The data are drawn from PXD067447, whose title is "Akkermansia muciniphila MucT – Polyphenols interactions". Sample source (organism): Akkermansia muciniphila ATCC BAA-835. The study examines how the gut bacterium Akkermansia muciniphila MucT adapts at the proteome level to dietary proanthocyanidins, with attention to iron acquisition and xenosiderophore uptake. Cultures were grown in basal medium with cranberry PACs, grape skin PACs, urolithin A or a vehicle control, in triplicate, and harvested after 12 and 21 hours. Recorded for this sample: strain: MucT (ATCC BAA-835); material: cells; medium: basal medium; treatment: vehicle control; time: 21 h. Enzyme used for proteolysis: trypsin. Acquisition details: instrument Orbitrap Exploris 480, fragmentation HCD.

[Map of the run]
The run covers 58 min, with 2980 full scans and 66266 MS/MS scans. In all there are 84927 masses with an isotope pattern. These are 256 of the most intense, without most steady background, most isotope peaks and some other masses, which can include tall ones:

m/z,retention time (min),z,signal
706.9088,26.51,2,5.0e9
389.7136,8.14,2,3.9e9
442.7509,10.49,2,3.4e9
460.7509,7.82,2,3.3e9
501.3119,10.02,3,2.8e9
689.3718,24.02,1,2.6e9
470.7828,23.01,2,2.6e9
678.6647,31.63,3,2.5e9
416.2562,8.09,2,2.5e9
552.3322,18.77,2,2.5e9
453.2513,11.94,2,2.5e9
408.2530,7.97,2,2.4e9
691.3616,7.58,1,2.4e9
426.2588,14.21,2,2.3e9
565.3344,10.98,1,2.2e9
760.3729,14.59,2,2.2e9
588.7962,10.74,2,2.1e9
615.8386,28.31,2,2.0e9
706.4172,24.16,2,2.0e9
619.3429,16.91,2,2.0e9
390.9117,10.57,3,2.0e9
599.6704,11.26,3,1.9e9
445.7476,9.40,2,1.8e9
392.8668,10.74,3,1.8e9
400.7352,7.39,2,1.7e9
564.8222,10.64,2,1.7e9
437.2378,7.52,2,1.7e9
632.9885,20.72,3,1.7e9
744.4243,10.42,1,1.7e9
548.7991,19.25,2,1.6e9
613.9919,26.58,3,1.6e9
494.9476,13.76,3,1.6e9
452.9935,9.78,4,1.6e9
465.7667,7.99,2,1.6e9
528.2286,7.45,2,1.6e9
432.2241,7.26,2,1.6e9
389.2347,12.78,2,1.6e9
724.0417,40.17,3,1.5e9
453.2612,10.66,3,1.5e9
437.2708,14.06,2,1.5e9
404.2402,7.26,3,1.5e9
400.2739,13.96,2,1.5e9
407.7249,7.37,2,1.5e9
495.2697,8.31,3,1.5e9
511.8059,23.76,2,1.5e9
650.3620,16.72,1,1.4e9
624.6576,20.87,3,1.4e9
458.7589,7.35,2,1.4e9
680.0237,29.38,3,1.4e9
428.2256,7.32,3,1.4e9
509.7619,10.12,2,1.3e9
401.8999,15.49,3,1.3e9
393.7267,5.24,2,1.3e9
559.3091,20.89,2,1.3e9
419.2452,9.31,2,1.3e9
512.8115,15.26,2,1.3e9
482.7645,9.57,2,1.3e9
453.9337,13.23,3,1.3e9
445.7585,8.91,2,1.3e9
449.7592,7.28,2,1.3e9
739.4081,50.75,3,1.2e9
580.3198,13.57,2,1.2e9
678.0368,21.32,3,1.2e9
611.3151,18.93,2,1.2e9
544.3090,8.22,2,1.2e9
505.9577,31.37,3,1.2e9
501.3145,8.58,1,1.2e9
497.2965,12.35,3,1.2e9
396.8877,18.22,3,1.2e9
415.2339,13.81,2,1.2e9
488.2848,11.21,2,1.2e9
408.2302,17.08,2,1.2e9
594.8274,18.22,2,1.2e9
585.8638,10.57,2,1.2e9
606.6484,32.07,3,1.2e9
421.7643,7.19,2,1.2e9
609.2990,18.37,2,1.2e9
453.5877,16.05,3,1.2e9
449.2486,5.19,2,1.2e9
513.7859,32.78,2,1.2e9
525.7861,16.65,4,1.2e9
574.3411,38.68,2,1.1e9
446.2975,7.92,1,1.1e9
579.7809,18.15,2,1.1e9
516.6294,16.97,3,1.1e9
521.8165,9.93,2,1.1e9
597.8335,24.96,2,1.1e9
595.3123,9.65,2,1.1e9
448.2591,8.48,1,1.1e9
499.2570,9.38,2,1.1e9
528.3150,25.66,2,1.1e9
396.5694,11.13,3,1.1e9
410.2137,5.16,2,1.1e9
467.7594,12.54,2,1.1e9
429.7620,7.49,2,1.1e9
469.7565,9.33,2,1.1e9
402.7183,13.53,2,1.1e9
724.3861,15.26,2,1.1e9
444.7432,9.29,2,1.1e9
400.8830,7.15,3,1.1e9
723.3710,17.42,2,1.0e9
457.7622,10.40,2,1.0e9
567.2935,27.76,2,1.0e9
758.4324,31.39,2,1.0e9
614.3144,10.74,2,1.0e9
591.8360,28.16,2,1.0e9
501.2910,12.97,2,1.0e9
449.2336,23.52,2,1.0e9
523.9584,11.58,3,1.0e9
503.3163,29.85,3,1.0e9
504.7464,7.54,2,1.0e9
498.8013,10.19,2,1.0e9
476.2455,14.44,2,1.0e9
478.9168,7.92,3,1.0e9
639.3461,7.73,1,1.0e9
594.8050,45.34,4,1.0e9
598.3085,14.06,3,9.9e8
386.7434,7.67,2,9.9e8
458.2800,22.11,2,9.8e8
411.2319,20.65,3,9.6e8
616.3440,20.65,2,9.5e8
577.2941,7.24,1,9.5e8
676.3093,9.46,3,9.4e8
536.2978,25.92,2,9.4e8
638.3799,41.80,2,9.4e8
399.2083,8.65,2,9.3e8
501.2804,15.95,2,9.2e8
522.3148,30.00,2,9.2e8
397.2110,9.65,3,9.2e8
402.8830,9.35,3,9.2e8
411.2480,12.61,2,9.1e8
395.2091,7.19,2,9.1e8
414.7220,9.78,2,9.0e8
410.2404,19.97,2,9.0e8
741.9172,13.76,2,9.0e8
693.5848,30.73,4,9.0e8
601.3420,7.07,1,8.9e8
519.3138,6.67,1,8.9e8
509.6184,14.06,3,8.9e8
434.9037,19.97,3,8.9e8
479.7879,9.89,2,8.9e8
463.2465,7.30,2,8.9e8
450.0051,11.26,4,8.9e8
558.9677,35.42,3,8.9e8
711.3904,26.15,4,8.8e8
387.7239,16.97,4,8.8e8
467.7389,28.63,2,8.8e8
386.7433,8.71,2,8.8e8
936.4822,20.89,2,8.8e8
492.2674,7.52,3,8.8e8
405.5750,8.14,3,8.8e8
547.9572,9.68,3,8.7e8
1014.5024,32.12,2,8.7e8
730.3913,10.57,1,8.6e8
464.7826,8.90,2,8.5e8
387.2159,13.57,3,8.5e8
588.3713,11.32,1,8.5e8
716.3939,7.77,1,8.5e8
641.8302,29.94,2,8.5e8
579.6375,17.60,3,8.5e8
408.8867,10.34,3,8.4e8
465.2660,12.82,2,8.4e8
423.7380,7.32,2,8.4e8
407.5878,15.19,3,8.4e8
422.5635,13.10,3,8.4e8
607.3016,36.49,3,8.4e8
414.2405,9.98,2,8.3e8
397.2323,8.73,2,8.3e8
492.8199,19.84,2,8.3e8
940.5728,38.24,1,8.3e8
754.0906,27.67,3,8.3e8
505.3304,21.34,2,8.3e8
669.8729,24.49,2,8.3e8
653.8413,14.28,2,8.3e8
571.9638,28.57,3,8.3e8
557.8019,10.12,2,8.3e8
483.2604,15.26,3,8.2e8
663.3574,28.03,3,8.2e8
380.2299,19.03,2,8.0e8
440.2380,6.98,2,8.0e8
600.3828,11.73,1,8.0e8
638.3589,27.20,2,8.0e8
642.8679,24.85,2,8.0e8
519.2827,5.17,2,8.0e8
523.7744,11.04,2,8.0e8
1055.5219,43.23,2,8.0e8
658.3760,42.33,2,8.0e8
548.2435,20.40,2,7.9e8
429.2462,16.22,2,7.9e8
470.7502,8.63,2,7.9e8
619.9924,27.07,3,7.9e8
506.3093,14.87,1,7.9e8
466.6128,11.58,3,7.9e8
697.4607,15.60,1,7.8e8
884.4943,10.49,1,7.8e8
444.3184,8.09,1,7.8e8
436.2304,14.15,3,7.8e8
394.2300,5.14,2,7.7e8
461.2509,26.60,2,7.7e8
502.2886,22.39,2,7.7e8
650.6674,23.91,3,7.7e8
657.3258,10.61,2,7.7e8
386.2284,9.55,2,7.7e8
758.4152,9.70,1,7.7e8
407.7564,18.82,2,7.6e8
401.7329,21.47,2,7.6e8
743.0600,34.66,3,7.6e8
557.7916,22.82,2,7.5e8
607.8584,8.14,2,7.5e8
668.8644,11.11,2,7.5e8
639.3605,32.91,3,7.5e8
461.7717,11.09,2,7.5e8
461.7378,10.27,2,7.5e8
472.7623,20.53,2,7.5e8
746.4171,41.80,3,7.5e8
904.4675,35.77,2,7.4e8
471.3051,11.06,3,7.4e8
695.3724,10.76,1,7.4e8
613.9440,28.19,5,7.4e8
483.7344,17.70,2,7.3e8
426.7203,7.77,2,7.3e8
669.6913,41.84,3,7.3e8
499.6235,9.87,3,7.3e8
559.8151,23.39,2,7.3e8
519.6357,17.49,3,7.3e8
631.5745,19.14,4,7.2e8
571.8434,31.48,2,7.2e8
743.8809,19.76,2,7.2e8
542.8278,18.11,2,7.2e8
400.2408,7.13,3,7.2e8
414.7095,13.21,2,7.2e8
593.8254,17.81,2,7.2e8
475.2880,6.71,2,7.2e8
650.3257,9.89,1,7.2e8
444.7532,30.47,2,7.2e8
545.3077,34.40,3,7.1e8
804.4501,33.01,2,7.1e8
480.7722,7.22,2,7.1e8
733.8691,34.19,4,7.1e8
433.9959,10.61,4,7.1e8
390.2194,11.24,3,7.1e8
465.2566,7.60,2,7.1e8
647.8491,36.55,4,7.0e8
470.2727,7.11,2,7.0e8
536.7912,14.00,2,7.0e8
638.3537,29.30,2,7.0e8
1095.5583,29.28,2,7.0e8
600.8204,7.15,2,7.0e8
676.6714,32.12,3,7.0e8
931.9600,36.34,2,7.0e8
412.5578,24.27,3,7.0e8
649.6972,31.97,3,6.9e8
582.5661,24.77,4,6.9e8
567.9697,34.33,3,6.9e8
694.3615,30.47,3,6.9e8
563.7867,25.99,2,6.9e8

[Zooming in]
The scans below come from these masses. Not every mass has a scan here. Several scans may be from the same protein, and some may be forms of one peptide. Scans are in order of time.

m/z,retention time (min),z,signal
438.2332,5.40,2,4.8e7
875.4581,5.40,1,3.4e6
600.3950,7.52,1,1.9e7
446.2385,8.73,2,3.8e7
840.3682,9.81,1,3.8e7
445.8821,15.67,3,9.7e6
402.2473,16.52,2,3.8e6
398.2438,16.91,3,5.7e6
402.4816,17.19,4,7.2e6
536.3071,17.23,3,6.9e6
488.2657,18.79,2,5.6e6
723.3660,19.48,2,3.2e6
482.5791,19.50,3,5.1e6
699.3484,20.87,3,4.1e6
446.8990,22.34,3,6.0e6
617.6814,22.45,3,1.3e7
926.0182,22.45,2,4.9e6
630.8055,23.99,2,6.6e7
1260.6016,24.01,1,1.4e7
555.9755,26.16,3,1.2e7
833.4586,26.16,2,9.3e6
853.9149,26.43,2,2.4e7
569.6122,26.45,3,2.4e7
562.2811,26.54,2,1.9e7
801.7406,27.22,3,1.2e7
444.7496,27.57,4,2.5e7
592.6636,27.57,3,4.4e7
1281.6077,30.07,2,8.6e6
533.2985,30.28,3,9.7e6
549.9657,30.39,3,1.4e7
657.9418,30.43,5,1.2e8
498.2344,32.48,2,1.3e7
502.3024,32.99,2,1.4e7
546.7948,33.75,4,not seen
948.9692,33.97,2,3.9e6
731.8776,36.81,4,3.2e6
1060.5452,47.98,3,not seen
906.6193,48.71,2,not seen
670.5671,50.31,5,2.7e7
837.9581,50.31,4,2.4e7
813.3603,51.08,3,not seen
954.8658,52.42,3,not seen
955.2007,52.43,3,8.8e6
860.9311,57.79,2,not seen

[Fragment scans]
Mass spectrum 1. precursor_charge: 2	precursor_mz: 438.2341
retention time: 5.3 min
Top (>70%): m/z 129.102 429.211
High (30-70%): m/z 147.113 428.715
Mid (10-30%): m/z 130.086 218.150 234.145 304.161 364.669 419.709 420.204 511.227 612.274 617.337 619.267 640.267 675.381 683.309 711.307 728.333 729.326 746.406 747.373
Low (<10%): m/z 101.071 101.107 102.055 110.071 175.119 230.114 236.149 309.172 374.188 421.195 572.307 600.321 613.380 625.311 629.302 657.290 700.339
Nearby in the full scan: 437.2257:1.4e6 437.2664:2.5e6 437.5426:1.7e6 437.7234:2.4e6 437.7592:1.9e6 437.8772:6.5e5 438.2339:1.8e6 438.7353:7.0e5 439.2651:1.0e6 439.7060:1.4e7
Assigned peaks:
* 101.11 = a1
* 102.06 = immonium E
* 175.12 = y1
* 304.16 = y2
* 374.19 = y6 2+
* 572.31 = b5
* 619.27 = y5
* 747.37 = y6
Best match: KKAEDER
ID confidence: probable
Close rivals: none found

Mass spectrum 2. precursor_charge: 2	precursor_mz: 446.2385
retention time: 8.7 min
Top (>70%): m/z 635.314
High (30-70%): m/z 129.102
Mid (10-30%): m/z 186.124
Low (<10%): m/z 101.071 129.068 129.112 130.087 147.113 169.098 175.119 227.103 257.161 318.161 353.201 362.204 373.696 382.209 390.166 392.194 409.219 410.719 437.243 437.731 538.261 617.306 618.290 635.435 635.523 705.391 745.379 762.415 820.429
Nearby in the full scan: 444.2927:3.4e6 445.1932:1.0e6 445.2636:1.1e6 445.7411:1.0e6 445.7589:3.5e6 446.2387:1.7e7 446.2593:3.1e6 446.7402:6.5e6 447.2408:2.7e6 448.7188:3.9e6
Assigned peaks:
* 129.11 = immonium R
* 175.12 = y1
* 257.16 = b3
* 318.16 = y5 2+
* 390.17 = int(ELM(+15.99))
* 437.24 = parent-H2O 2+
* 437.73 = parent-NH3 2+
* 617.31 = y5-H2O
* 618.29 = y5-NH3
* 635.31 = y5
* 745.38 = y7-H2O
Best match: KAGELM(+15.99)AR
ID confidence: unlikely
Close rivals: KGAELM(+15.99)AR (unlikely)
Two adjacent residues could be the other way round.

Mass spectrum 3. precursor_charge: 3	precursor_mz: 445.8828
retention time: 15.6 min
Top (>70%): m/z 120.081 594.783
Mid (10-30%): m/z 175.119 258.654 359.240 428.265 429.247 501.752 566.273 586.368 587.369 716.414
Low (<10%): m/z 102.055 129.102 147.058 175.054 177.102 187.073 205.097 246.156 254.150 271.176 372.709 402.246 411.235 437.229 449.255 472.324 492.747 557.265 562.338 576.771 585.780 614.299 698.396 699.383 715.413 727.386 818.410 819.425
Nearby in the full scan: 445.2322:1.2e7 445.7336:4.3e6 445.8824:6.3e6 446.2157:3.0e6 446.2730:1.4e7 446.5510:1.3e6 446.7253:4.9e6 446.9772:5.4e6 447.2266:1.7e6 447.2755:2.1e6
Assigned peaks:
* 102.06 = immonium E
* 120.08 = immonium F
* 175.12 = y1
* 177.10 = a2
* 187.07 = int(GE)
* 205.10 = b2
* 258.65 = y4 2+
* 372.71 = y6 2+
* 437.23 = y7 2+
* 492.75 = y8-H2O 2+
* 501.75 = y8 2+
* 557.27 = y9-H2O 2+
* 566.27 = y9 2+
* 585.78 = y10-H2O 2+
* 594.78 = y10 2+
* 614.30 = y5-NH3
* 727.39 = y6-NH3
Best match: FGEEELDRQGR
ID confidence: confident
Close rivals: none found
Looks chimeric with: ACENIIAR, charge 2, m/z 445.23; its peaks: b2 175.05, y2 246.16, y3 359.24, y4 472.32, y5 586.37, y6 715.41

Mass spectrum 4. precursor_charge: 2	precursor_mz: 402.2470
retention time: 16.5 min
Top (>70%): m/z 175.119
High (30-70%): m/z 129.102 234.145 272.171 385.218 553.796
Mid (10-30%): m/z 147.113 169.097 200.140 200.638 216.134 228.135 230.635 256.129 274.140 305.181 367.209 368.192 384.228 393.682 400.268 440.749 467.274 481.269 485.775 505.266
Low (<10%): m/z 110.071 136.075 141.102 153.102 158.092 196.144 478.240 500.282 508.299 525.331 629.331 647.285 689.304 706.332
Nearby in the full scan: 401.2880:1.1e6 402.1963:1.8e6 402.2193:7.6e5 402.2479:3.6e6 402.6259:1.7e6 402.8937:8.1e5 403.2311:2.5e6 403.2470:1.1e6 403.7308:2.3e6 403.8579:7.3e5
Assigned peaks: no assignments
Best match: unknown

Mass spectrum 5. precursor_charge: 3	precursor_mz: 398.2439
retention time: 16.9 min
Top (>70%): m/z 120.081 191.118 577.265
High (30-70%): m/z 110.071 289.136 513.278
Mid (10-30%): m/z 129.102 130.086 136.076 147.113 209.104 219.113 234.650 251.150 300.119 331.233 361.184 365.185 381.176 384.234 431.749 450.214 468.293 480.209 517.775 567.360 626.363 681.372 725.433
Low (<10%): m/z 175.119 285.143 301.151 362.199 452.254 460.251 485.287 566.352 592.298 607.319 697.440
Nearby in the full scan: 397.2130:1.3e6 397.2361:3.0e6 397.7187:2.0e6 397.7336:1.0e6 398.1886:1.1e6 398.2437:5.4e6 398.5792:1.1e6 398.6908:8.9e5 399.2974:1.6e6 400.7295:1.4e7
Assigned peaks:
* 110.07 = immonium H
* 129.10 = y1-H2O
* 130.09 = y1-NH3
* 147.11 = y1
* 234.65 = y4 2+
* 331.23 = y3
* 384.23 = b3
* 431.75 = b7 2+
* 468.29 = y4
* 485.29 = a4
* 513.28 = b4
* 567.36 = y5
* 626.36 = b5
* 697.44 = a6
* 725.43 = b6
Best match: RINELVHLAK
ID confidence: confident
Close rivals: none found

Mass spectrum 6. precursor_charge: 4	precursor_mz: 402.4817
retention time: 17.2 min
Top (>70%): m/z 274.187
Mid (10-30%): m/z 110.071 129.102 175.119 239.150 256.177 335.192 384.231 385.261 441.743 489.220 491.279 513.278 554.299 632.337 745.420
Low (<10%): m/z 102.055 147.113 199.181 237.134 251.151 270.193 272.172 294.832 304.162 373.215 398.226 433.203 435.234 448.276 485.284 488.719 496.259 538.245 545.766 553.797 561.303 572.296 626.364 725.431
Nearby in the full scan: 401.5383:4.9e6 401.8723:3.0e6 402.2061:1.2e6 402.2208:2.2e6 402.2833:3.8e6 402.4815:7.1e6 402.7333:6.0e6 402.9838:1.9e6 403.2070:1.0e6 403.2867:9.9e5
Compared with scan 5, the neutral mass is about 414.19 Da heavier. The peaks in common include scan 5's b3, b4, b5 and b6. Shifted by that mass, divided by the ion's charge: scan 5's y1 to 561.30 (y4 here), y3 to 745.42 (y6 here), y4 2+ to 441.74 (y7 2+ here).
Assigned peaks:
* 102.06 = immonium E
* 110.07 = immonium H
* 175.12 = y1
* 237.13 = int(VH)
* 251.15 = int(HL)
* 270.19 = b2
* 294.83 = y7 3+
* 304.16 = y2
* 373.22 = y6 2+
* 384.23 = b3
* 398.23 = parent-NH3 4+
* 433.20 = y3
* 441.74 = y7 2+
* 485.28 = a4
* 491.28 = y8 2+
* 513.28 = b4
* 561.30 = y4
* 626.36 = b5
* 632.34 = y5
* 725.43 = b6
* 745.42 = y6
Best match: RINELVHLAKEER
ID confidence: confident
Close rivals: none found

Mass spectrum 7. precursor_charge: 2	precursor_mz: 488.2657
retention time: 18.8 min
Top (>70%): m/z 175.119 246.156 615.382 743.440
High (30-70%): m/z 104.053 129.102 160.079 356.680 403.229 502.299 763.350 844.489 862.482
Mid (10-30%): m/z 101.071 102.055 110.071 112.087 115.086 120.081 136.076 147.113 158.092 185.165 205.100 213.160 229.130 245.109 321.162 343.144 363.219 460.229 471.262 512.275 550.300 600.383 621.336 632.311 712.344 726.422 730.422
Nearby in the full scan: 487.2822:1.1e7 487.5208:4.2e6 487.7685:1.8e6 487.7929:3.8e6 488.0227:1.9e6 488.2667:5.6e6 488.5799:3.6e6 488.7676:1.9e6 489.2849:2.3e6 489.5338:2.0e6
Assigned peaks:
* 101.07 = immonium Q
* 102.06 = immonium E
* 104.05 = immonium M
* 112.09 = immonium R-NH3
* 158.09 = y1-NH3
* 175.12 = y1
* 185.17 = int(LV-CO)
* 205.10 = a2
* 213.16 = int(LV)
* 343.14 = b3-H2O
* 363.22 = y6-H2O 2+
* 403.23 = y3
* 502.30 = y4
* 615.38 = y5
* 743.44 = y6
* 844.49 = y7
Best match: MTQLVVER
ID confidence: probable
Close rivals: none found

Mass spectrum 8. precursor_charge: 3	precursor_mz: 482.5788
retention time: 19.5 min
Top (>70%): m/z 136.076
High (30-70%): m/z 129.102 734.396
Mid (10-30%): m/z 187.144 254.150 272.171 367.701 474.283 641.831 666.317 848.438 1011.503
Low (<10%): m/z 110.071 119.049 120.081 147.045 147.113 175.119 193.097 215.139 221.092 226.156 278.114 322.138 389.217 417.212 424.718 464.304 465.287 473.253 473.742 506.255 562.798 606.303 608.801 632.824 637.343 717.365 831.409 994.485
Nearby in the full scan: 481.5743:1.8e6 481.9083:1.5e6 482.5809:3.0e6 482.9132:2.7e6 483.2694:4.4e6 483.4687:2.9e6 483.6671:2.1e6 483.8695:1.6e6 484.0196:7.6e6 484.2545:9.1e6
Assigned peaks:
* 129.10 = y1-H2O
* 136.08 = immonium Y
* 147.11 = y1
* 187.14 = int(TI-CO)
* 193.10 = a2
* 215.14 = int(TI)
* 221.09 = b2
* 278.11 = int(YN)
* 322.14 = b3
* 367.70 = y6 2+
* 417.21 = b4-H2O
* 474.28 = y4
* 506.26 = y8 2+
* 562.80 = y9 2+
* 632.82 = y11-H2O 2+
* 637.34 = y5
* 641.83 = y11 2+
* 717.37 = y6-NH3
* 734.40 = y6
* 831.41 = y7-NH3
* 848.44 = y7
* 1011.50 = y8
Best match: YGTIYNPYNRGK
ID confidence: confident
Close rivals: none found

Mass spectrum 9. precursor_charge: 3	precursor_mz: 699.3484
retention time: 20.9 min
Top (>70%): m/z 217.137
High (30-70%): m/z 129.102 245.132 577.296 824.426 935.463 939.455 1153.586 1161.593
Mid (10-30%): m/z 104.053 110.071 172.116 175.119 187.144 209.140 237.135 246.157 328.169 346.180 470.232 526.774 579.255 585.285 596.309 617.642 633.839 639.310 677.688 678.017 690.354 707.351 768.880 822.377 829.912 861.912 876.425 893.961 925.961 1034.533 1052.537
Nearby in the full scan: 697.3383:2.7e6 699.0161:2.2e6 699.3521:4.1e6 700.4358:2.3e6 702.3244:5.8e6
Assigned peaks:
* 104.05 = immonium M
* 175.12 = y1
* 217.14 = a2
* 245.13 = b2
* 246.16 = y2
* 579.26 = y5
* 617.64 = y17 3+
* 639.31 = y11-NH3 2+
* 677.69 = parent-CH4SO 3+
* 678.02 = parent-CH4SO 3+ 13C
* 707.35 = y6
* 768.88 = y14 2+
* 822.38 = y7
* 829.91 = y16-CH4SO 2+
* 861.91 = y16 2+
* 893.96 = y17-CH4SO 2+
* 925.96 = y17 2+
* 935.46 = y8
* 1034.53 = y9
Best match: MIKGEGQGM(+15.99)LVLDKDMSAR isolated at M+1
ID confidence: confident
Close rivals: none found

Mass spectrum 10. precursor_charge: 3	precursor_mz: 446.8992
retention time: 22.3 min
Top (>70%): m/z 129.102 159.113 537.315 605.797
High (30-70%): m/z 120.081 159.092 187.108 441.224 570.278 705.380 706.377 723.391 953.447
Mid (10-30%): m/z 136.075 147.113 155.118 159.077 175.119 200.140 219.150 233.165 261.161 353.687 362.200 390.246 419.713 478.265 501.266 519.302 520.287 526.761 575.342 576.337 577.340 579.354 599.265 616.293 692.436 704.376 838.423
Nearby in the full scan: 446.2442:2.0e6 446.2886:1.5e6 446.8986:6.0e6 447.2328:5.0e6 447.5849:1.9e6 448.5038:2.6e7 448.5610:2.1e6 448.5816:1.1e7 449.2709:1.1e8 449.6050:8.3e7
Assigned peaks:
* 120.08 = immonium F
* 129.10 = y1-H2O
* 147.11 = y1
* 159.08 = int(AS)
* 159.09 = immonium W
* 159.11 = int(SV-CO)
* 187.11 = int(SV)
* 200.14 = b2
* 353.69 = y5-NH3 2+
* 362.20 = y5 2+
* 390.25 = y3
* 419.71 = y6 2+
* 441.22 = parent-NH3 3+
* 501.27 = b5
* 519.30 = y4-H2O
* 520.29 = y4-NH3
* 526.76 = y8 2+
* 537.32 = y4
* 570.28 = y9 2+
* 599.27 = b6-NH3
* 605.80 = y10 2+
* 616.29 = b6
* 705.38 = y5-H2O
* 723.39 = y5
* 838.42 = y6
* 953.45 = y7
Best match: KASVDDWFRSK
ID confidence: confident
Close rivals: none found

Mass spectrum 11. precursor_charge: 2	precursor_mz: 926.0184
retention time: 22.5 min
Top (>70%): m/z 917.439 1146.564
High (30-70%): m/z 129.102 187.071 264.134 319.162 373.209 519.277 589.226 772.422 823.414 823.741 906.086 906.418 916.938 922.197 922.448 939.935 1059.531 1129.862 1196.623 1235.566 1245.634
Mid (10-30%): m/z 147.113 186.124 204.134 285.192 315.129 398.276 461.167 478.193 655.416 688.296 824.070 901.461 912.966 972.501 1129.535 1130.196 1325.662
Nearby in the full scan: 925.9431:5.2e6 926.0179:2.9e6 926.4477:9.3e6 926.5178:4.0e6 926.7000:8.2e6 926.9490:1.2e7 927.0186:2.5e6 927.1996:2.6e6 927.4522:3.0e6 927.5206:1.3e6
Assigned peaks:
* 129.10 = y1-H2O
* 147.11 = y1
* 186.12 = b2
* 285.19 = b3
* 373.21 = y3
* 398.28 = b4
* 655.42 = b6
* 1196.62 = y10
* 1325.66 = y11
Best match: GKVIKEPSLYVYTPEK
ID confidence: probable
Close rivals: none found

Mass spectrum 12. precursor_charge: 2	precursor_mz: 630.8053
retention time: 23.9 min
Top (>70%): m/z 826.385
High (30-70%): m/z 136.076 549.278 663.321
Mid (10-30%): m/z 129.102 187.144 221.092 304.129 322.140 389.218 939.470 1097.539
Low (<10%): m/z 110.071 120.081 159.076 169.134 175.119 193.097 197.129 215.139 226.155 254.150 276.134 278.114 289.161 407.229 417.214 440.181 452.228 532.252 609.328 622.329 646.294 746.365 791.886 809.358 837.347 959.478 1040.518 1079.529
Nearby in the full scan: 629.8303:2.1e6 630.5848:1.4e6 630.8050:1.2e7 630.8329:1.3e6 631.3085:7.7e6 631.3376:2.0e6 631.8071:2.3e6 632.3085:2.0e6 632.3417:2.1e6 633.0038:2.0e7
Relative to scan 8, the neutral mass is about 185.12 Da lighter. Recurring here: that scan's b2 and b3. Shifted by that mass: scan 8's y4 to 289.16 (y2 here), y5 to 452.23 (y3 here), y6 to 549.28 (y4 here), y7 to 663.32 (y5 here), y8 to 826.39 (y6 here).
Assigned peaks:
* 136.08 = immonium Y
* 159.08 = int(GT)
* 175.12 = y1
* 187.14 = int(TI-CO)
* 193.10 = a2
* 197.13 = int(TI-H2O)
* 215.14 = int(TI)
* 221.09 = b2
* 278.11 = int(YN)
* 289.16 = y2
* 304.13 = b3-H2O
* 322.14 = b3
* 417.21 = b4-H2O
* 452.23 = y3
* 532.25 = y4-NH3
* 549.28 = y4
* 646.29 = y5-NH3
* 663.32 = y5
* 809.36 = y6-NH3
* 826.39 = y6
* 939.47 = y7
* 1040.52 = y8
* 1079.53 = y9-H2O
* 1097.54 = y9
Best match: YGTIYNPYNR
ID confidence: confident
Close rivals: none found

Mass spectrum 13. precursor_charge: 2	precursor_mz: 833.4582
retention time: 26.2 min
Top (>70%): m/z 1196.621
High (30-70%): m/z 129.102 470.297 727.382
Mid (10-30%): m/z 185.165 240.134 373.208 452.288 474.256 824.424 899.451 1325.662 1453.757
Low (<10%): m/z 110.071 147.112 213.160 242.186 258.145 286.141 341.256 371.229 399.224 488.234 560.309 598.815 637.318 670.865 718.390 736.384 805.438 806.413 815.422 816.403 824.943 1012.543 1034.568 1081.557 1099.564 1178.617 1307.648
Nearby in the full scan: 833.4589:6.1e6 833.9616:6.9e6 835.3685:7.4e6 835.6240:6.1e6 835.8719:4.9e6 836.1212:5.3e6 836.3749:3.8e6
Against scan 11, this peptide measures about 185.12 Da lighter. Shared peaks include scan 11's y1, y3, y10 and y11. Moved by the same mass: scan 11's b4 to 213.16 (b2 here), b6 to 470.30 (b4 here).
Assigned peaks:
* 129.10 = y1-H2O
* 147.11 = y1
* 185.17 = a2
* 213.16 = b2
* 242.19 = int(IK)
* 258.15 = y2-H2O
* 341.26 = b3
* 371.23 = int(IKE)
* 373.21 = y3
* 452.29 = b4-H2O
* 470.30 = b4
* 474.26 = y4
* 560.31 = int(PSLYV)
* 598.82 = y10 2+
* 637.32 = y5
* 727.38 = y12 2+
* 736.38 = y6
* 824.94 = parent-NH3 2+
* 899.45 = y7
* 1012.54 = y8
* 1081.56 = y9-H2O
* 1099.56 = y9
* 1178.62 = y10-H2O
* 1196.62 = y10
* 1307.65 = y11-H2O
* 1325.66 = y11
* 1453.76 = y12
Best match: VIKEPSLYVYTPEK
ID confidence: confident
Close rivals: none found

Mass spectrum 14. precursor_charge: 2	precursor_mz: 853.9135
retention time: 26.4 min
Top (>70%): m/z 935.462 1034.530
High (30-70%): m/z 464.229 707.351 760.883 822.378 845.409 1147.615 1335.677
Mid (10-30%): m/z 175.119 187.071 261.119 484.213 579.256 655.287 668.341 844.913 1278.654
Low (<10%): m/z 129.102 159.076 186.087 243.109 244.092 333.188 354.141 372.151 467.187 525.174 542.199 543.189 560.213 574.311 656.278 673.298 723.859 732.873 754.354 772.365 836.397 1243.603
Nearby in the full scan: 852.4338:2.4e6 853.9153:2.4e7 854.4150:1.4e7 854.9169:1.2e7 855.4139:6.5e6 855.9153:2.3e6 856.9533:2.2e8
Assigned peaks:
* 159.08 = a2
* 175.12 = y1
* 186.09 = int(GQ)
* 187.07 = b2
* 243.11 = int(GQG)
* 244.09 = b3
* 333.19 = y3
* 354.14 = b4-H2O
* 372.15 = b4
* 464.23 = y4
* 542.20 = b6-H2O
* 543.19 = b6-NH3
* 560.21 = b6
* 574.31 = y10 2+
* 579.26 = y5
* 655.29 = b7-H2O
* 668.34 = y12 2+
* 673.30 = b7
* 707.35 = y6
* 723.86 = y13-NH3 2+
* 754.35 = b8-H2O
* 760.88 = y14 2+
* 772.37 = b8
* 822.38 = y7
* 844.91 = parent-H2O 2+
* 935.46 = y8
* 1034.53 = y9
* 1147.62 = y10
* 1243.60 = b12
* 1278.65 = y11
* 1335.68 = y12
Best match: GEGQGMLVLDKDMSAR
ID confidence: confident
Close rivals: none found

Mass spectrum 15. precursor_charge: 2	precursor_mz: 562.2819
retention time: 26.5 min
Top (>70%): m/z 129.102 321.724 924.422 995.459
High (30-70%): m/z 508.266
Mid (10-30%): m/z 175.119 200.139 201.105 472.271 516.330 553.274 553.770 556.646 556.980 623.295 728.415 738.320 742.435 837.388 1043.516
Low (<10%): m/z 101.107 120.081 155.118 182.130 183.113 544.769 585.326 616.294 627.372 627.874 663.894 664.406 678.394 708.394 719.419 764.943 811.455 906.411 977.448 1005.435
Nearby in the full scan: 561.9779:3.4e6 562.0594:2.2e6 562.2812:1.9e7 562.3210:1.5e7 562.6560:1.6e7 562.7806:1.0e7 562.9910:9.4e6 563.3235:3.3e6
Against scan 10, the neutral mass is about 215.13 Da lighter. Shared peaks include that scan's b2 and b6. Moved by the same mass: that scan's y3 to 175.12 (y1 here), y5 to 508.27 (y3 here), y6 to 623.30 (y4 here), y7 to 738.32 (y5 here).
Assigned peaks:
* 101.11 = a1
* 120.08 = immonium F
* 175.12 = y1
* 182.13 = b2-H2O
* 183.11 = b2-NH3
* 200.14 = b2
* 508.27 = y3
* 553.27 = parent-H2O 2+
* 553.77 = parent-NH3 2+
* 616.29 = b6
* 623.30 = y4
* 738.32 = y5
* 837.39 = y6
* 906.41 = y7-H2O
* 924.42 = y7
* 977.45 = y8-H2O
* 995.46 = y8
Best match: KASVDDWFR
ID confidence: confident
Close rivals: none found

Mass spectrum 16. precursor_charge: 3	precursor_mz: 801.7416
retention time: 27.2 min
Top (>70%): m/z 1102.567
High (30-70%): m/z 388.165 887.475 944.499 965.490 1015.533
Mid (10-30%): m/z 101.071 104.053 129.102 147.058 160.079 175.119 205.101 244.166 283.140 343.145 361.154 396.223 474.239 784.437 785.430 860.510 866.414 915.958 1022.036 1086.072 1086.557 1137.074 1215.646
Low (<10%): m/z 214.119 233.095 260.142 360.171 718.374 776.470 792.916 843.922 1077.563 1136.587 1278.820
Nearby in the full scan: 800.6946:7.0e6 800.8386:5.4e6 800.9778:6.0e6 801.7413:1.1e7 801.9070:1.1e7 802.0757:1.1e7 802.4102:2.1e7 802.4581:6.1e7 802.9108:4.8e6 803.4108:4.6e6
Assigned peaks:
* 101.07 = immonium Q
* 104.05 = immonium M
* 129.10 = y1-H2O
* 205.10 = a2
* 233.10 = b2
* 244.17 = y2
* 343.15 = b3-H2O
* 361.15 = b3
* 474.24 = b4
* 776.47 = y7
* 915.96 = y16 2+
* 965.49 = y17 2+
* 1022.04 = y18 2+
* 1086.07 = y19 2+
* 1136.59 = y20 2+
Best match: MTQLVVERMDSSSYGYKLAPK
ID confidence: probable
Close rivals: none found

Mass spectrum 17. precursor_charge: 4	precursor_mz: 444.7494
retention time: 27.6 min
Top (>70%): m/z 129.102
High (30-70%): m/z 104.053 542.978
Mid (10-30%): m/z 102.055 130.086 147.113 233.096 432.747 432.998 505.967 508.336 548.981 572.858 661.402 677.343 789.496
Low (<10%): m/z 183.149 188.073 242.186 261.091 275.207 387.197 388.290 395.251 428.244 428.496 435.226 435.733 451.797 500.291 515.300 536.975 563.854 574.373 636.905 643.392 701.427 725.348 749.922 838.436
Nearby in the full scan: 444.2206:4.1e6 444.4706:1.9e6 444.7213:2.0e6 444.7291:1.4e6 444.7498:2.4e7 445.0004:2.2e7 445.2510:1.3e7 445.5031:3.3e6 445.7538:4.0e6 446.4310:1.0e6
Assigned peaks:
* 102.06 = immonium E
* 104.05 = immonium M
* 129.10 = y1-H2O
* 130.09 = y1-NH3
* 147.11 = y1
* 233.10 = a2
* 242.19 = int(IK)
* 261.09 = b2
* 275.21 = y2
* 388.29 = y3
* 395.25 = y6 2+
* 451.80 = y7 2+
* 505.97 = y12 3+
* 508.34 = y8 2+
* 515.30 = int(IKSW)
* 548.98 = y13 3+
* 563.85 = y9-H2O 2+
* 572.86 = y9 2+
* 574.37 = y4
* 636.91 = y10 2+
* 643.39 = y5-H2O
* 661.40 = y5
* 701.43 = y11 2+
* 789.50 = y6
Best match: MENEKELIKSWLKK
ID confidence: confident
Close rivals: none found

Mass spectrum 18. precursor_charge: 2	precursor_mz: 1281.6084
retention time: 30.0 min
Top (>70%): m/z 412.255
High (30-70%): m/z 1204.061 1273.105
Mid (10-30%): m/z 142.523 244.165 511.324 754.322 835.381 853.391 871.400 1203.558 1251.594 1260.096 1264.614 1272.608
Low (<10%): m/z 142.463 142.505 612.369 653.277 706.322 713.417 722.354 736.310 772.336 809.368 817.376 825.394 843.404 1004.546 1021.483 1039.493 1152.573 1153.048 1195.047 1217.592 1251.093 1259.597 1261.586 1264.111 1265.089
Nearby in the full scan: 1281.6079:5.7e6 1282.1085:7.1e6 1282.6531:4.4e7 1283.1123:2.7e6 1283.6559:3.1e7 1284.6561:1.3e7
Assigned peaks:
* 1203.56 = y11
* 1272.61 = parent-H2O 2+
* 1273.11 = parent-NH3 2+
Best match: AACIDCGIGAGTVRAENPVSTENGTR
ID confidence: possible
Close rivals: none found

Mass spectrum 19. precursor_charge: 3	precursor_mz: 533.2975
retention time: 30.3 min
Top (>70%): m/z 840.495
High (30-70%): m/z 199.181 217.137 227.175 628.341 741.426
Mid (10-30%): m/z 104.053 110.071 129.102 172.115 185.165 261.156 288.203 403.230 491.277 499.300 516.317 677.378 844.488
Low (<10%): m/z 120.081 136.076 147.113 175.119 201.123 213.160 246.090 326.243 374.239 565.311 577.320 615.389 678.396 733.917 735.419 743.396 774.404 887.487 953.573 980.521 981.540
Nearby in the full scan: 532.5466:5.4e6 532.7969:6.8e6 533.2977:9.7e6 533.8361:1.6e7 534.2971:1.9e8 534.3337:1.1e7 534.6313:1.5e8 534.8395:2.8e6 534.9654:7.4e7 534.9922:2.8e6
Assigned peaks:
* 104.05 = immonium M
* 110.07 = immonium H
* 129.10 = y1-H2O
* 147.11 = y1
* 217.14 = a2
* 261.16 = y3
* 374.24 = y4
* 491.28 = y10 2+
* 577.32 = y12 2+
* 677.38 = y14 2+
* 733.92 = y15 2+
* 844.49 = y9
* 981.54 = y10
Best match: MISLTAHGISNVIGGK
ID confidence: confident
Close rivals: none found
Looks chimeric with: IIVIEINPR, charge 2, m/z 533.84; its peaks: y1 175.12, b2 227.18, b3 326.24, y4 499.30, y5 628.34, y6 741.43, y7 840.50, y8 953.57

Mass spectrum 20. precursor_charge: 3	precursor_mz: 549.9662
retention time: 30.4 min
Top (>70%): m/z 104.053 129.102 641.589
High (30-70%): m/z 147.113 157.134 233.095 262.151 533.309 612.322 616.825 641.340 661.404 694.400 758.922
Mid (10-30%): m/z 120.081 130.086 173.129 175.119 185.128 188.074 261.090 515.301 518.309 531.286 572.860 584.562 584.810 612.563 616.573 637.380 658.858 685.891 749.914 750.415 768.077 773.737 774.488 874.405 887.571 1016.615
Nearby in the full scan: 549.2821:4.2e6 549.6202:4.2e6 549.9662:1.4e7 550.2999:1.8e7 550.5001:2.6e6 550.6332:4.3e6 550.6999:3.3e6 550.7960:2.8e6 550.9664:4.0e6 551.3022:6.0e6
Against scan 17, this peptide measures about 128.09 Da lighter. The peaks in common include that scan's b2 and y1. Moved by the same mass, divided by the ion's charge: scan 17's y5 to 533.31 (y4 here), y6 to 661.40 (y5 here), y10 2+ to 572.86 (y9 2+ here), y11 2+ to 637.38 (y10 2+ here).
Assigned peaks:
* 104.05 = immonium M
* 129.10 = y1-H2O
* 130.09 = y1-NH3
* 147.11 = y1
* 233.10 = a2
* 261.09 = b2
* 515.30 = y4-H2O
* 533.31 = y4
* 572.86 = y9 2+
* 637.38 = y10 2+
* 661.40 = y5
* 685.89 = y11-NH3 2+
* 694.40 = y11 2+
* 749.91 = y12-H2O 2+
* 750.42 = y12-NH3 2+
* 758.92 = y12 2+
* 774.49 = y6
* 874.41 = b7
* 887.57 = y7
* 1016.62 = y8
Best match: MENEKELIKSWLK
ID confidence: confident
Close rivals: none found

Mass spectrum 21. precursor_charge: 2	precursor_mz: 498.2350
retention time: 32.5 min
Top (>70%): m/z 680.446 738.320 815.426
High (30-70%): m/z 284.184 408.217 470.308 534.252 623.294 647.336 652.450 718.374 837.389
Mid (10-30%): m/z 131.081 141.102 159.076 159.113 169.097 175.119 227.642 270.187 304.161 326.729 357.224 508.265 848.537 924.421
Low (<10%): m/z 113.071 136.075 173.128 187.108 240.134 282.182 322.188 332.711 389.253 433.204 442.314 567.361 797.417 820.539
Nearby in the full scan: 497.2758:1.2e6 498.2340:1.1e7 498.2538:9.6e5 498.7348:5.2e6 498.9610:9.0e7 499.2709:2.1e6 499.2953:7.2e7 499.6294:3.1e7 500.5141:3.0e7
Relative to scan 15, this peptide measures about 128.09 Da lighter. The peaks in common include scan 15's y1, y3, y4, y5, y6 and y7.
Assigned peaks:
* 131.08 = a2
* 159.08 = b2
* 175.12 = y1
* 240.13 = b3-H2O
* 322.19 = y2
* 508.27 = y3
* 623.29 = y4
* 738.32 = y5
* 837.39 = y6
* 924.42 = y7
Best match: ASVDDWFR
ID confidence: confident
Close rivals: none found
Looks chimeric with: SIRLPIPALTEER, charge 3, m/z 498.96; its peaks: y2 304.16, b3 357.22, y3 433.20, b4 470.31, y4 534.25, b5 567.36, y5 647.34, b6 680.45, y6 718.37, y7 815.43, b8 848.54

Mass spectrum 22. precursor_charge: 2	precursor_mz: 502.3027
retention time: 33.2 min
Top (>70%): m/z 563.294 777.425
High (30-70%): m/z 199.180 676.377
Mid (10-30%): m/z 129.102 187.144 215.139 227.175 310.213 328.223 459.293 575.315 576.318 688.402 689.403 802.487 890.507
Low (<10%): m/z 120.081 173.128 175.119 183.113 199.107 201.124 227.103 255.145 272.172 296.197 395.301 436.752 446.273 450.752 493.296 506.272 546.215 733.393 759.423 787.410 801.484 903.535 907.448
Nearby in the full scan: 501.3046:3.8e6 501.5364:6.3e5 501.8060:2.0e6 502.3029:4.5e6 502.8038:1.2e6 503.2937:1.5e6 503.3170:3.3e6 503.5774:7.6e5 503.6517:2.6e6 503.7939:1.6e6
Assigned peaks:
* 120.08 = immonium F
* 175.12 = y1
* 187.14 = int(LT-CO)
* 199.18 = a2
* 215.14 = int(LT)
* 227.18 = b2
* 255.15 = y2-NH3
* 272.17 = y2
* 310.21 = b3-H2O
* 328.22 = b3
* 436.75 = y8-H2O 2+
* 493.30 = parent-H2O 2+
* 506.27 = y4
* 563.29 = y5
* 676.38 = y6
* 777.43 = y7
* 890.51 = y8
Best match: LLTLGSFPR
ID confidence: confident
Close rivals: none found

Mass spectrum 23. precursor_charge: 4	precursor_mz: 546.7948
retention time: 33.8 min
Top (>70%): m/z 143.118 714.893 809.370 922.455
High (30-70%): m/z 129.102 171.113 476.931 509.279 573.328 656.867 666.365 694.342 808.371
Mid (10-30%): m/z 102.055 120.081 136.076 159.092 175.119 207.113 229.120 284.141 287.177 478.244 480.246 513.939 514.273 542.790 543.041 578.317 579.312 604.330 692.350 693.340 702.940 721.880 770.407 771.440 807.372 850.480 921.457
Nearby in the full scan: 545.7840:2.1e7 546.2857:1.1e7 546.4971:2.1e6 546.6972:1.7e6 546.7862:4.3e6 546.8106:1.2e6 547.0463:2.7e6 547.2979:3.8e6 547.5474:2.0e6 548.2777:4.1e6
Assigned peaks: no assignments
Best match: none found

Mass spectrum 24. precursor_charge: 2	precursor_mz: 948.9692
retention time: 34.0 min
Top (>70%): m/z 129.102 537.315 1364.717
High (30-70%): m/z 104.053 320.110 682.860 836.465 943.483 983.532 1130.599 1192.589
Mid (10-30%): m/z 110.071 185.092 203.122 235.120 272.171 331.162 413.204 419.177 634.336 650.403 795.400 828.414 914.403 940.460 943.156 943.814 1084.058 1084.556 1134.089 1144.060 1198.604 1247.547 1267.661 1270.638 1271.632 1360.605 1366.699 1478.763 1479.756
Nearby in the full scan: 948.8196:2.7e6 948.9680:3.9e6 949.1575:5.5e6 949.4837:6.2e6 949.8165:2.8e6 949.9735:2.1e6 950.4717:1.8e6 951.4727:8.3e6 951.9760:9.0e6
Assigned peaks:
* 104.05 = immonium M
* 110.07 = immonium H
* 235.12 = int(PH)
* 272.17 = y2
* 320.11 = b3
* 419.18 = b4
* 537.32 = y5
* 634.34 = y11 2+
* 650.40 = y6
* 682.86 = y12 2+
* 836.47 = y8
* 914.40 = b8
* 940.46 = parent-NH3 2+
* 983.53 = y9
* 1130.60 = y10
* 1247.55 = b11
* 1267.66 = y11
* 1360.61 = b12
* 1364.72 = y12
* 1478.76 = y13
* 1479.76 = y13 13C
Best match: GMMVNPHFFGEIPPAPR
ID confidence: confident
Close rivals: none found

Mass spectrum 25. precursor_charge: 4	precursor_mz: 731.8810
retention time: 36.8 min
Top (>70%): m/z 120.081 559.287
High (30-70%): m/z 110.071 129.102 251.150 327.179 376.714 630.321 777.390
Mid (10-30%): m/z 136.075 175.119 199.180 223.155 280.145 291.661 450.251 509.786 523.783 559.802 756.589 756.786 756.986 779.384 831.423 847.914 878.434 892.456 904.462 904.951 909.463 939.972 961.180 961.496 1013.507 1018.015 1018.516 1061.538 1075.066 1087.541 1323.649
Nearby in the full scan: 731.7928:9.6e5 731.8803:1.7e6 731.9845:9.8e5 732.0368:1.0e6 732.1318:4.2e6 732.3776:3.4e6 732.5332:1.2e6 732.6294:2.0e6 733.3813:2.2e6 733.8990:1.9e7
Assigned peaks:
* 110.07 = immonium H
* 120.08 = immonium F
* 175.12 = y1
* 223.16 = a2
* 251.15 = b2
* 280.15 = y5 2+
* 291.66 = b5 2+
* 327.18 = b6 2+
* 376.71 = b7 2+
* 450.25 = b8 2+
* 523.78 = b9 2+
* 559.29 = y5
* 630.32 = y6
* 777.39 = y7
* 847.91 = y16 2+
* 904.46 = y17 2+
* 939.97 = y18 2+
* 1013.51 = y19 2+
* 1018.02 = b19 2+
* 1018.52 = b19 2+ 13C
* 1061.54 = y10
Best match: HLPPHAVFFALGGEKFDGNLFAPEASR
ID confidence: confident
Close rivals: none found

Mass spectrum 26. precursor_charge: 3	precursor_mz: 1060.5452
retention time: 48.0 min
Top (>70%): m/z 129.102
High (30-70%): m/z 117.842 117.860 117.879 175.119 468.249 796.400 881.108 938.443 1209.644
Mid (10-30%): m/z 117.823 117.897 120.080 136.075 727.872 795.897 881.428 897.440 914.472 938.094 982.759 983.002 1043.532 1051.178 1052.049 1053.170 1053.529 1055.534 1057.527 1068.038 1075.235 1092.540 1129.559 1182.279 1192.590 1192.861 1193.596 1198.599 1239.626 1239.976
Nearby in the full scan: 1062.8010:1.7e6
Assigned peaks: no assignments
Best match: unidentified

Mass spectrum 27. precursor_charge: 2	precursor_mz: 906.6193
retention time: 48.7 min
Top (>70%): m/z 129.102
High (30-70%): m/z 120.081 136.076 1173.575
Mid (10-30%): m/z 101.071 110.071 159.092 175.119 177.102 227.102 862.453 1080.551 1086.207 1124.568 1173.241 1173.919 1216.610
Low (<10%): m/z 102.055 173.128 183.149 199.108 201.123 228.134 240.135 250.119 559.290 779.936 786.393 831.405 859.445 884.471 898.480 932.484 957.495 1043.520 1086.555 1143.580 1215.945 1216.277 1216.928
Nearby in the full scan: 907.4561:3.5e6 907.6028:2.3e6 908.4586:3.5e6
Assigned peaks: no assignments
Best match: unidentified

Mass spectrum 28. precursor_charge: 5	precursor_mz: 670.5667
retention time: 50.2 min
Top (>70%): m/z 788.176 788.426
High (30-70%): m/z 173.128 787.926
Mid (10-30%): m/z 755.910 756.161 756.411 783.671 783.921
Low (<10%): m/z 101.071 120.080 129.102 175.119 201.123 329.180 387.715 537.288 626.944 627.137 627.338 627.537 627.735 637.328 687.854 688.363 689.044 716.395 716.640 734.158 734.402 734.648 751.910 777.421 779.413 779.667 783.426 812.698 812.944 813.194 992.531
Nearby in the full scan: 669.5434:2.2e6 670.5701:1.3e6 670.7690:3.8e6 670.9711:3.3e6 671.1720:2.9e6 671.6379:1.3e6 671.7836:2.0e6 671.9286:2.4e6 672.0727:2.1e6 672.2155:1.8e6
Assigned peaks:
* 101.07 = immonium Q
* 173.13 = a2
* 175.12 = y1
* 201.12 = b2
* 329.18 = b3
* 387.72 = y6 2+
* 537.29 = y9 2+
* 637.33 = y11 2+
* 687.85 = y12 2+
* 716.40 = b20 3+
* 756.41 = y6-H2O
Best match: TVQSALTIREADRIVHALTAELGELRNSER
ID confidence: probable
Close rivals: none found

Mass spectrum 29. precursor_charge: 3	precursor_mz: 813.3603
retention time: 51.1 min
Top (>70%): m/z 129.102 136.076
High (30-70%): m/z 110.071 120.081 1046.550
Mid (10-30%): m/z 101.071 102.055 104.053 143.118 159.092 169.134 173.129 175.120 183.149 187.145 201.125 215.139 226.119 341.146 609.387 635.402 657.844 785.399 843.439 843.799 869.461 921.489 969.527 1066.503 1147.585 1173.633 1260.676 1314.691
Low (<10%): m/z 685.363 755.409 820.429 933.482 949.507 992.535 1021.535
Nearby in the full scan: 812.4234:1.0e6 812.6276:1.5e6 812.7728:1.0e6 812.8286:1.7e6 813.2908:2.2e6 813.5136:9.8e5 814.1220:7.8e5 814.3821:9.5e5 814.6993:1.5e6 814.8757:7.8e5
Assigned peaks: no assignments
Best match: unassigned

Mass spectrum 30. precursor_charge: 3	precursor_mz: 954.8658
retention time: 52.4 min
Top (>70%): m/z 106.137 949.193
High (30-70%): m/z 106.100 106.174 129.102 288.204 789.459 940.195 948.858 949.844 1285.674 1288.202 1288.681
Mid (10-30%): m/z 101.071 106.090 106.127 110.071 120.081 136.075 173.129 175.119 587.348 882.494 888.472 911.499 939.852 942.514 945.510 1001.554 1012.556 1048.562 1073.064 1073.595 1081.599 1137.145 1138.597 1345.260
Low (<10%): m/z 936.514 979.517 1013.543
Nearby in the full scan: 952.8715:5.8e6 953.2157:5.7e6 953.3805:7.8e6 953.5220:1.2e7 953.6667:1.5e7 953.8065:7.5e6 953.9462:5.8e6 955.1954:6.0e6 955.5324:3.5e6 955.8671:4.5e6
Assigned peaks:
* 101.07 = immonium Q
* 110.07 = immonium H
* 173.13 = a2
* 175.12 = y1
* 288.20 = y2
* 587.35 = y5
* 789.46 = y14 2+
* 882.49 = y16 2+
* 888.47 = y8
* 948.86 = parent-H2O 3+
* 949.19 = parent-NH3 3+
* 1001.55 = y9
* 1081.60 = y19 2+
* 1285.67 = b12
* 1288.20 = b24 2+
Best match: TVQSALTIREADRIVHALTAELGELR
ID confidence: probable
Close rivals: none found

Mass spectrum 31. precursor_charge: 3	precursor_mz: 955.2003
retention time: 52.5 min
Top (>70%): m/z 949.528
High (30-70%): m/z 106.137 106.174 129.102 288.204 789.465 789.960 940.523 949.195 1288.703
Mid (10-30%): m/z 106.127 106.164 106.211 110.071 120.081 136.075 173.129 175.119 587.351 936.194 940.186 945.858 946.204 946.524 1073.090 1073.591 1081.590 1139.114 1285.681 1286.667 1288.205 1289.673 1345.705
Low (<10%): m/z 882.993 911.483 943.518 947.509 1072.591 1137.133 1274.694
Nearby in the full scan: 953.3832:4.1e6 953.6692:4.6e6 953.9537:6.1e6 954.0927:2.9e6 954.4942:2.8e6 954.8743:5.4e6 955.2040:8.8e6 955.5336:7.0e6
Assigned peaks: no assignments
Best match: not identified

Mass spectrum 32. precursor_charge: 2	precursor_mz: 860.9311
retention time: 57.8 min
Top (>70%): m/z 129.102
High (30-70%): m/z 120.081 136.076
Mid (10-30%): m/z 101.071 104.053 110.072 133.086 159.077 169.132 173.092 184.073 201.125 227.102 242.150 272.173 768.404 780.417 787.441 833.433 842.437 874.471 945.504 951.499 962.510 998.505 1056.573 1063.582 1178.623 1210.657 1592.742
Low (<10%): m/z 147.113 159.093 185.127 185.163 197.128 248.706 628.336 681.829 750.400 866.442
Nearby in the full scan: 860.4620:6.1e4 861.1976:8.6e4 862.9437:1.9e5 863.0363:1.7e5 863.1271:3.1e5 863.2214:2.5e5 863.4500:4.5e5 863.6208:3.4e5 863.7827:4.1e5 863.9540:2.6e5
Assigned peaks: no assignments
Best match: not identified

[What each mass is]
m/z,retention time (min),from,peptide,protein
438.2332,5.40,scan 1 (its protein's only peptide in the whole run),KKAEDER,Uncharacterized protein (B2UMC5) (rests on one peptide)
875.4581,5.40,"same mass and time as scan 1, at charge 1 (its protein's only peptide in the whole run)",KKAEDER,Uncharacterized protein (B2UMC5) (rests on one peptide)
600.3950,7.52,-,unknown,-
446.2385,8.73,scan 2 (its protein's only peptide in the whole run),KAGELM(+15.99)AR (only a guess),"TolC family protein (B2UMY7), if the peptide is right (rests on one peptide)"
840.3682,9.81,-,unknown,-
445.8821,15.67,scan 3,FGEEELDRQGR,Glycosyltransferase (B2UQP1)
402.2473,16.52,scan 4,unknown,-
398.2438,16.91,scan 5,RINELVHLAK,Ferritin (B2UM77)
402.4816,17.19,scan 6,RINELVHLAKEER,Ferritin (B2UM77)
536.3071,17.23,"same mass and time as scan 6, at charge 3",RINELVHLAKEER,Ferritin (B2UM77)
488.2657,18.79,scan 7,MTQLVVER,Prepilin-type N-terminal cleavage/methylation domain-containing protein (B2ULF8)
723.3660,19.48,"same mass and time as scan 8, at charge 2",YGTIYNPYNRGK,Prepilin-type N-terminal cleavage/methylation domain-containing protein (B2ULF8)
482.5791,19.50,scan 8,YGTIYNPYNRGK,Prepilin-type N-terminal cleavage/methylation domain-containing protein (B2ULF8)
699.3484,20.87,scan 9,MIKGEGQGM(+15.99)LVLDKDMSAR isolated at M+1,Ferritin (B2UM77)
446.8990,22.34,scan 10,KASVDDWFRSK,Uncharacterized protein (B2UKR9)
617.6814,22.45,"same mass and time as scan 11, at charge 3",GKVIKEPSLYVYTPEK,Prepilin-type N-terminal cleavage/methylation domain-containing protein (B2ULF8)
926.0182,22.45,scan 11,GKVIKEPSLYVYTPEK,Prepilin-type N-terminal cleavage/methylation domain-containing protein (B2ULF8)
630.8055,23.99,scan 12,YGTIYNPYNR,Prepilin-type N-terminal cleavage/methylation domain-containing protein (B2ULF8)
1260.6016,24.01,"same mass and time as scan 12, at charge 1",YGTIYNPYNR,Prepilin-type N-terminal cleavage/methylation domain-containing protein (B2ULF8)
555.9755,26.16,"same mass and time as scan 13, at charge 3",VIKEPSLYVYTPEK,Prepilin-type N-terminal cleavage/methylation domain-containing protein (B2ULF8)
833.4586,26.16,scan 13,VIKEPSLYVYTPEK,Prepilin-type N-terminal cleavage/methylation domain-containing protein (B2ULF8)
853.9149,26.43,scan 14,GEGQGMLVLDKDMSAR,Ferritin (B2UM77)
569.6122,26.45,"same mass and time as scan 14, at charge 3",GEGQGMLVLDKDMSAR,Ferritin (B2UM77)
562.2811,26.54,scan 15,KASVDDWFR,Uncharacterized protein (B2UKR9)
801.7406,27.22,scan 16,MTQLVVERMDSSSYGYKLAPK,Prepilin-type N-terminal cleavage/methylation domain-containing protein (B2ULF8)
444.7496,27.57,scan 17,MENEKELIKSWLKK,Uncharacterized protein (B2UKR9)
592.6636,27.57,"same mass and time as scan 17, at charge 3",MENEKELIKSWLKK,Uncharacterized protein (B2UKR9)
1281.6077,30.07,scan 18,AACIDCGIGAGTVRAENPVSTENGTR (only a guess),"murF, if the peptide is right"
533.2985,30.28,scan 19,MISLTAHGISNVIGGK,murF
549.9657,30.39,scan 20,MENEKELIKSWLK,Uncharacterized protein (B2UKR9)
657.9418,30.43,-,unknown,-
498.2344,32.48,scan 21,ASVDDWFR,Uncharacterized protein (B2UKR9)
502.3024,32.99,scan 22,LLTLGSFPR,Glycosyltransferase (B2UQP1)
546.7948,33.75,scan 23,unknown,-
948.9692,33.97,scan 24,GMMVNPHFFGEIPPAPR,Glycosyltransferase (B2UQP1)
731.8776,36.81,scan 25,HLPPHAVFFALGGEKFDGNLFAPEASR,murF
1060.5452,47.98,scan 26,unknown,-
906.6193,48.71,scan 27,unknown,-
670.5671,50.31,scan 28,TVQSALTIREADRIVHALTAELGELRNSER,Prepilin-type N-terminal cleavage/methylation domain-containing protein (B2ULF8)
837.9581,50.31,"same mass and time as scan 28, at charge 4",TVQSALTIREADRIVHALTAELGELRNSER,Prepilin-type N-terminal cleavage/methylation domain-containing protein (B2ULF8)
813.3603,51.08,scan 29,unknown,-
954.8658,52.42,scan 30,TVQSALTIREADRIVHALTAELGELR,Prepilin-type N-terminal cleavage/methylation domain-containing protein (B2ULF8)
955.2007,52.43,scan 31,unknown,-
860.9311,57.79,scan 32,unknown,-

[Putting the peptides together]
- Scans 3, 22 and 24: 3 peptides of Glycosyltransferase (Amuc_0944, B2UQP1). These scans cover residues 172-208 of its 399 residues.
- Scans 5, 6, 9 and 14: 4 peptides of Ferritin (Amuc_1703, B2UM77). These scans cover residues 95-107 and 138-156 of its 164 residues.
- Scans 7, 8, 11, 12, 13, 16, 28 and 30: 8 peptides of Prepilin-type N-terminal cleavage/methylation domain-containing protein (Amuc_1524, B2ULF8). These scans cover residues 43-72 and 170-216 of its 266 residues.
- Scans 10, 15, 17, 20 and 21: 5 peptides of Uncharacterized protein (Amuc_1368, B2UKR9). These scans cover residues 1-14 and 30-40 of its 115 residues.
- Scans 19 and 25: 2 peptides of UDP-N-acetylmuramoyl-tripeptide--D-alanyl-D-alanine ligase (murF, B2UPL4). These scans cover residues 1-16 and 36-62 of its 457 residues. Scan 18 may belong here too.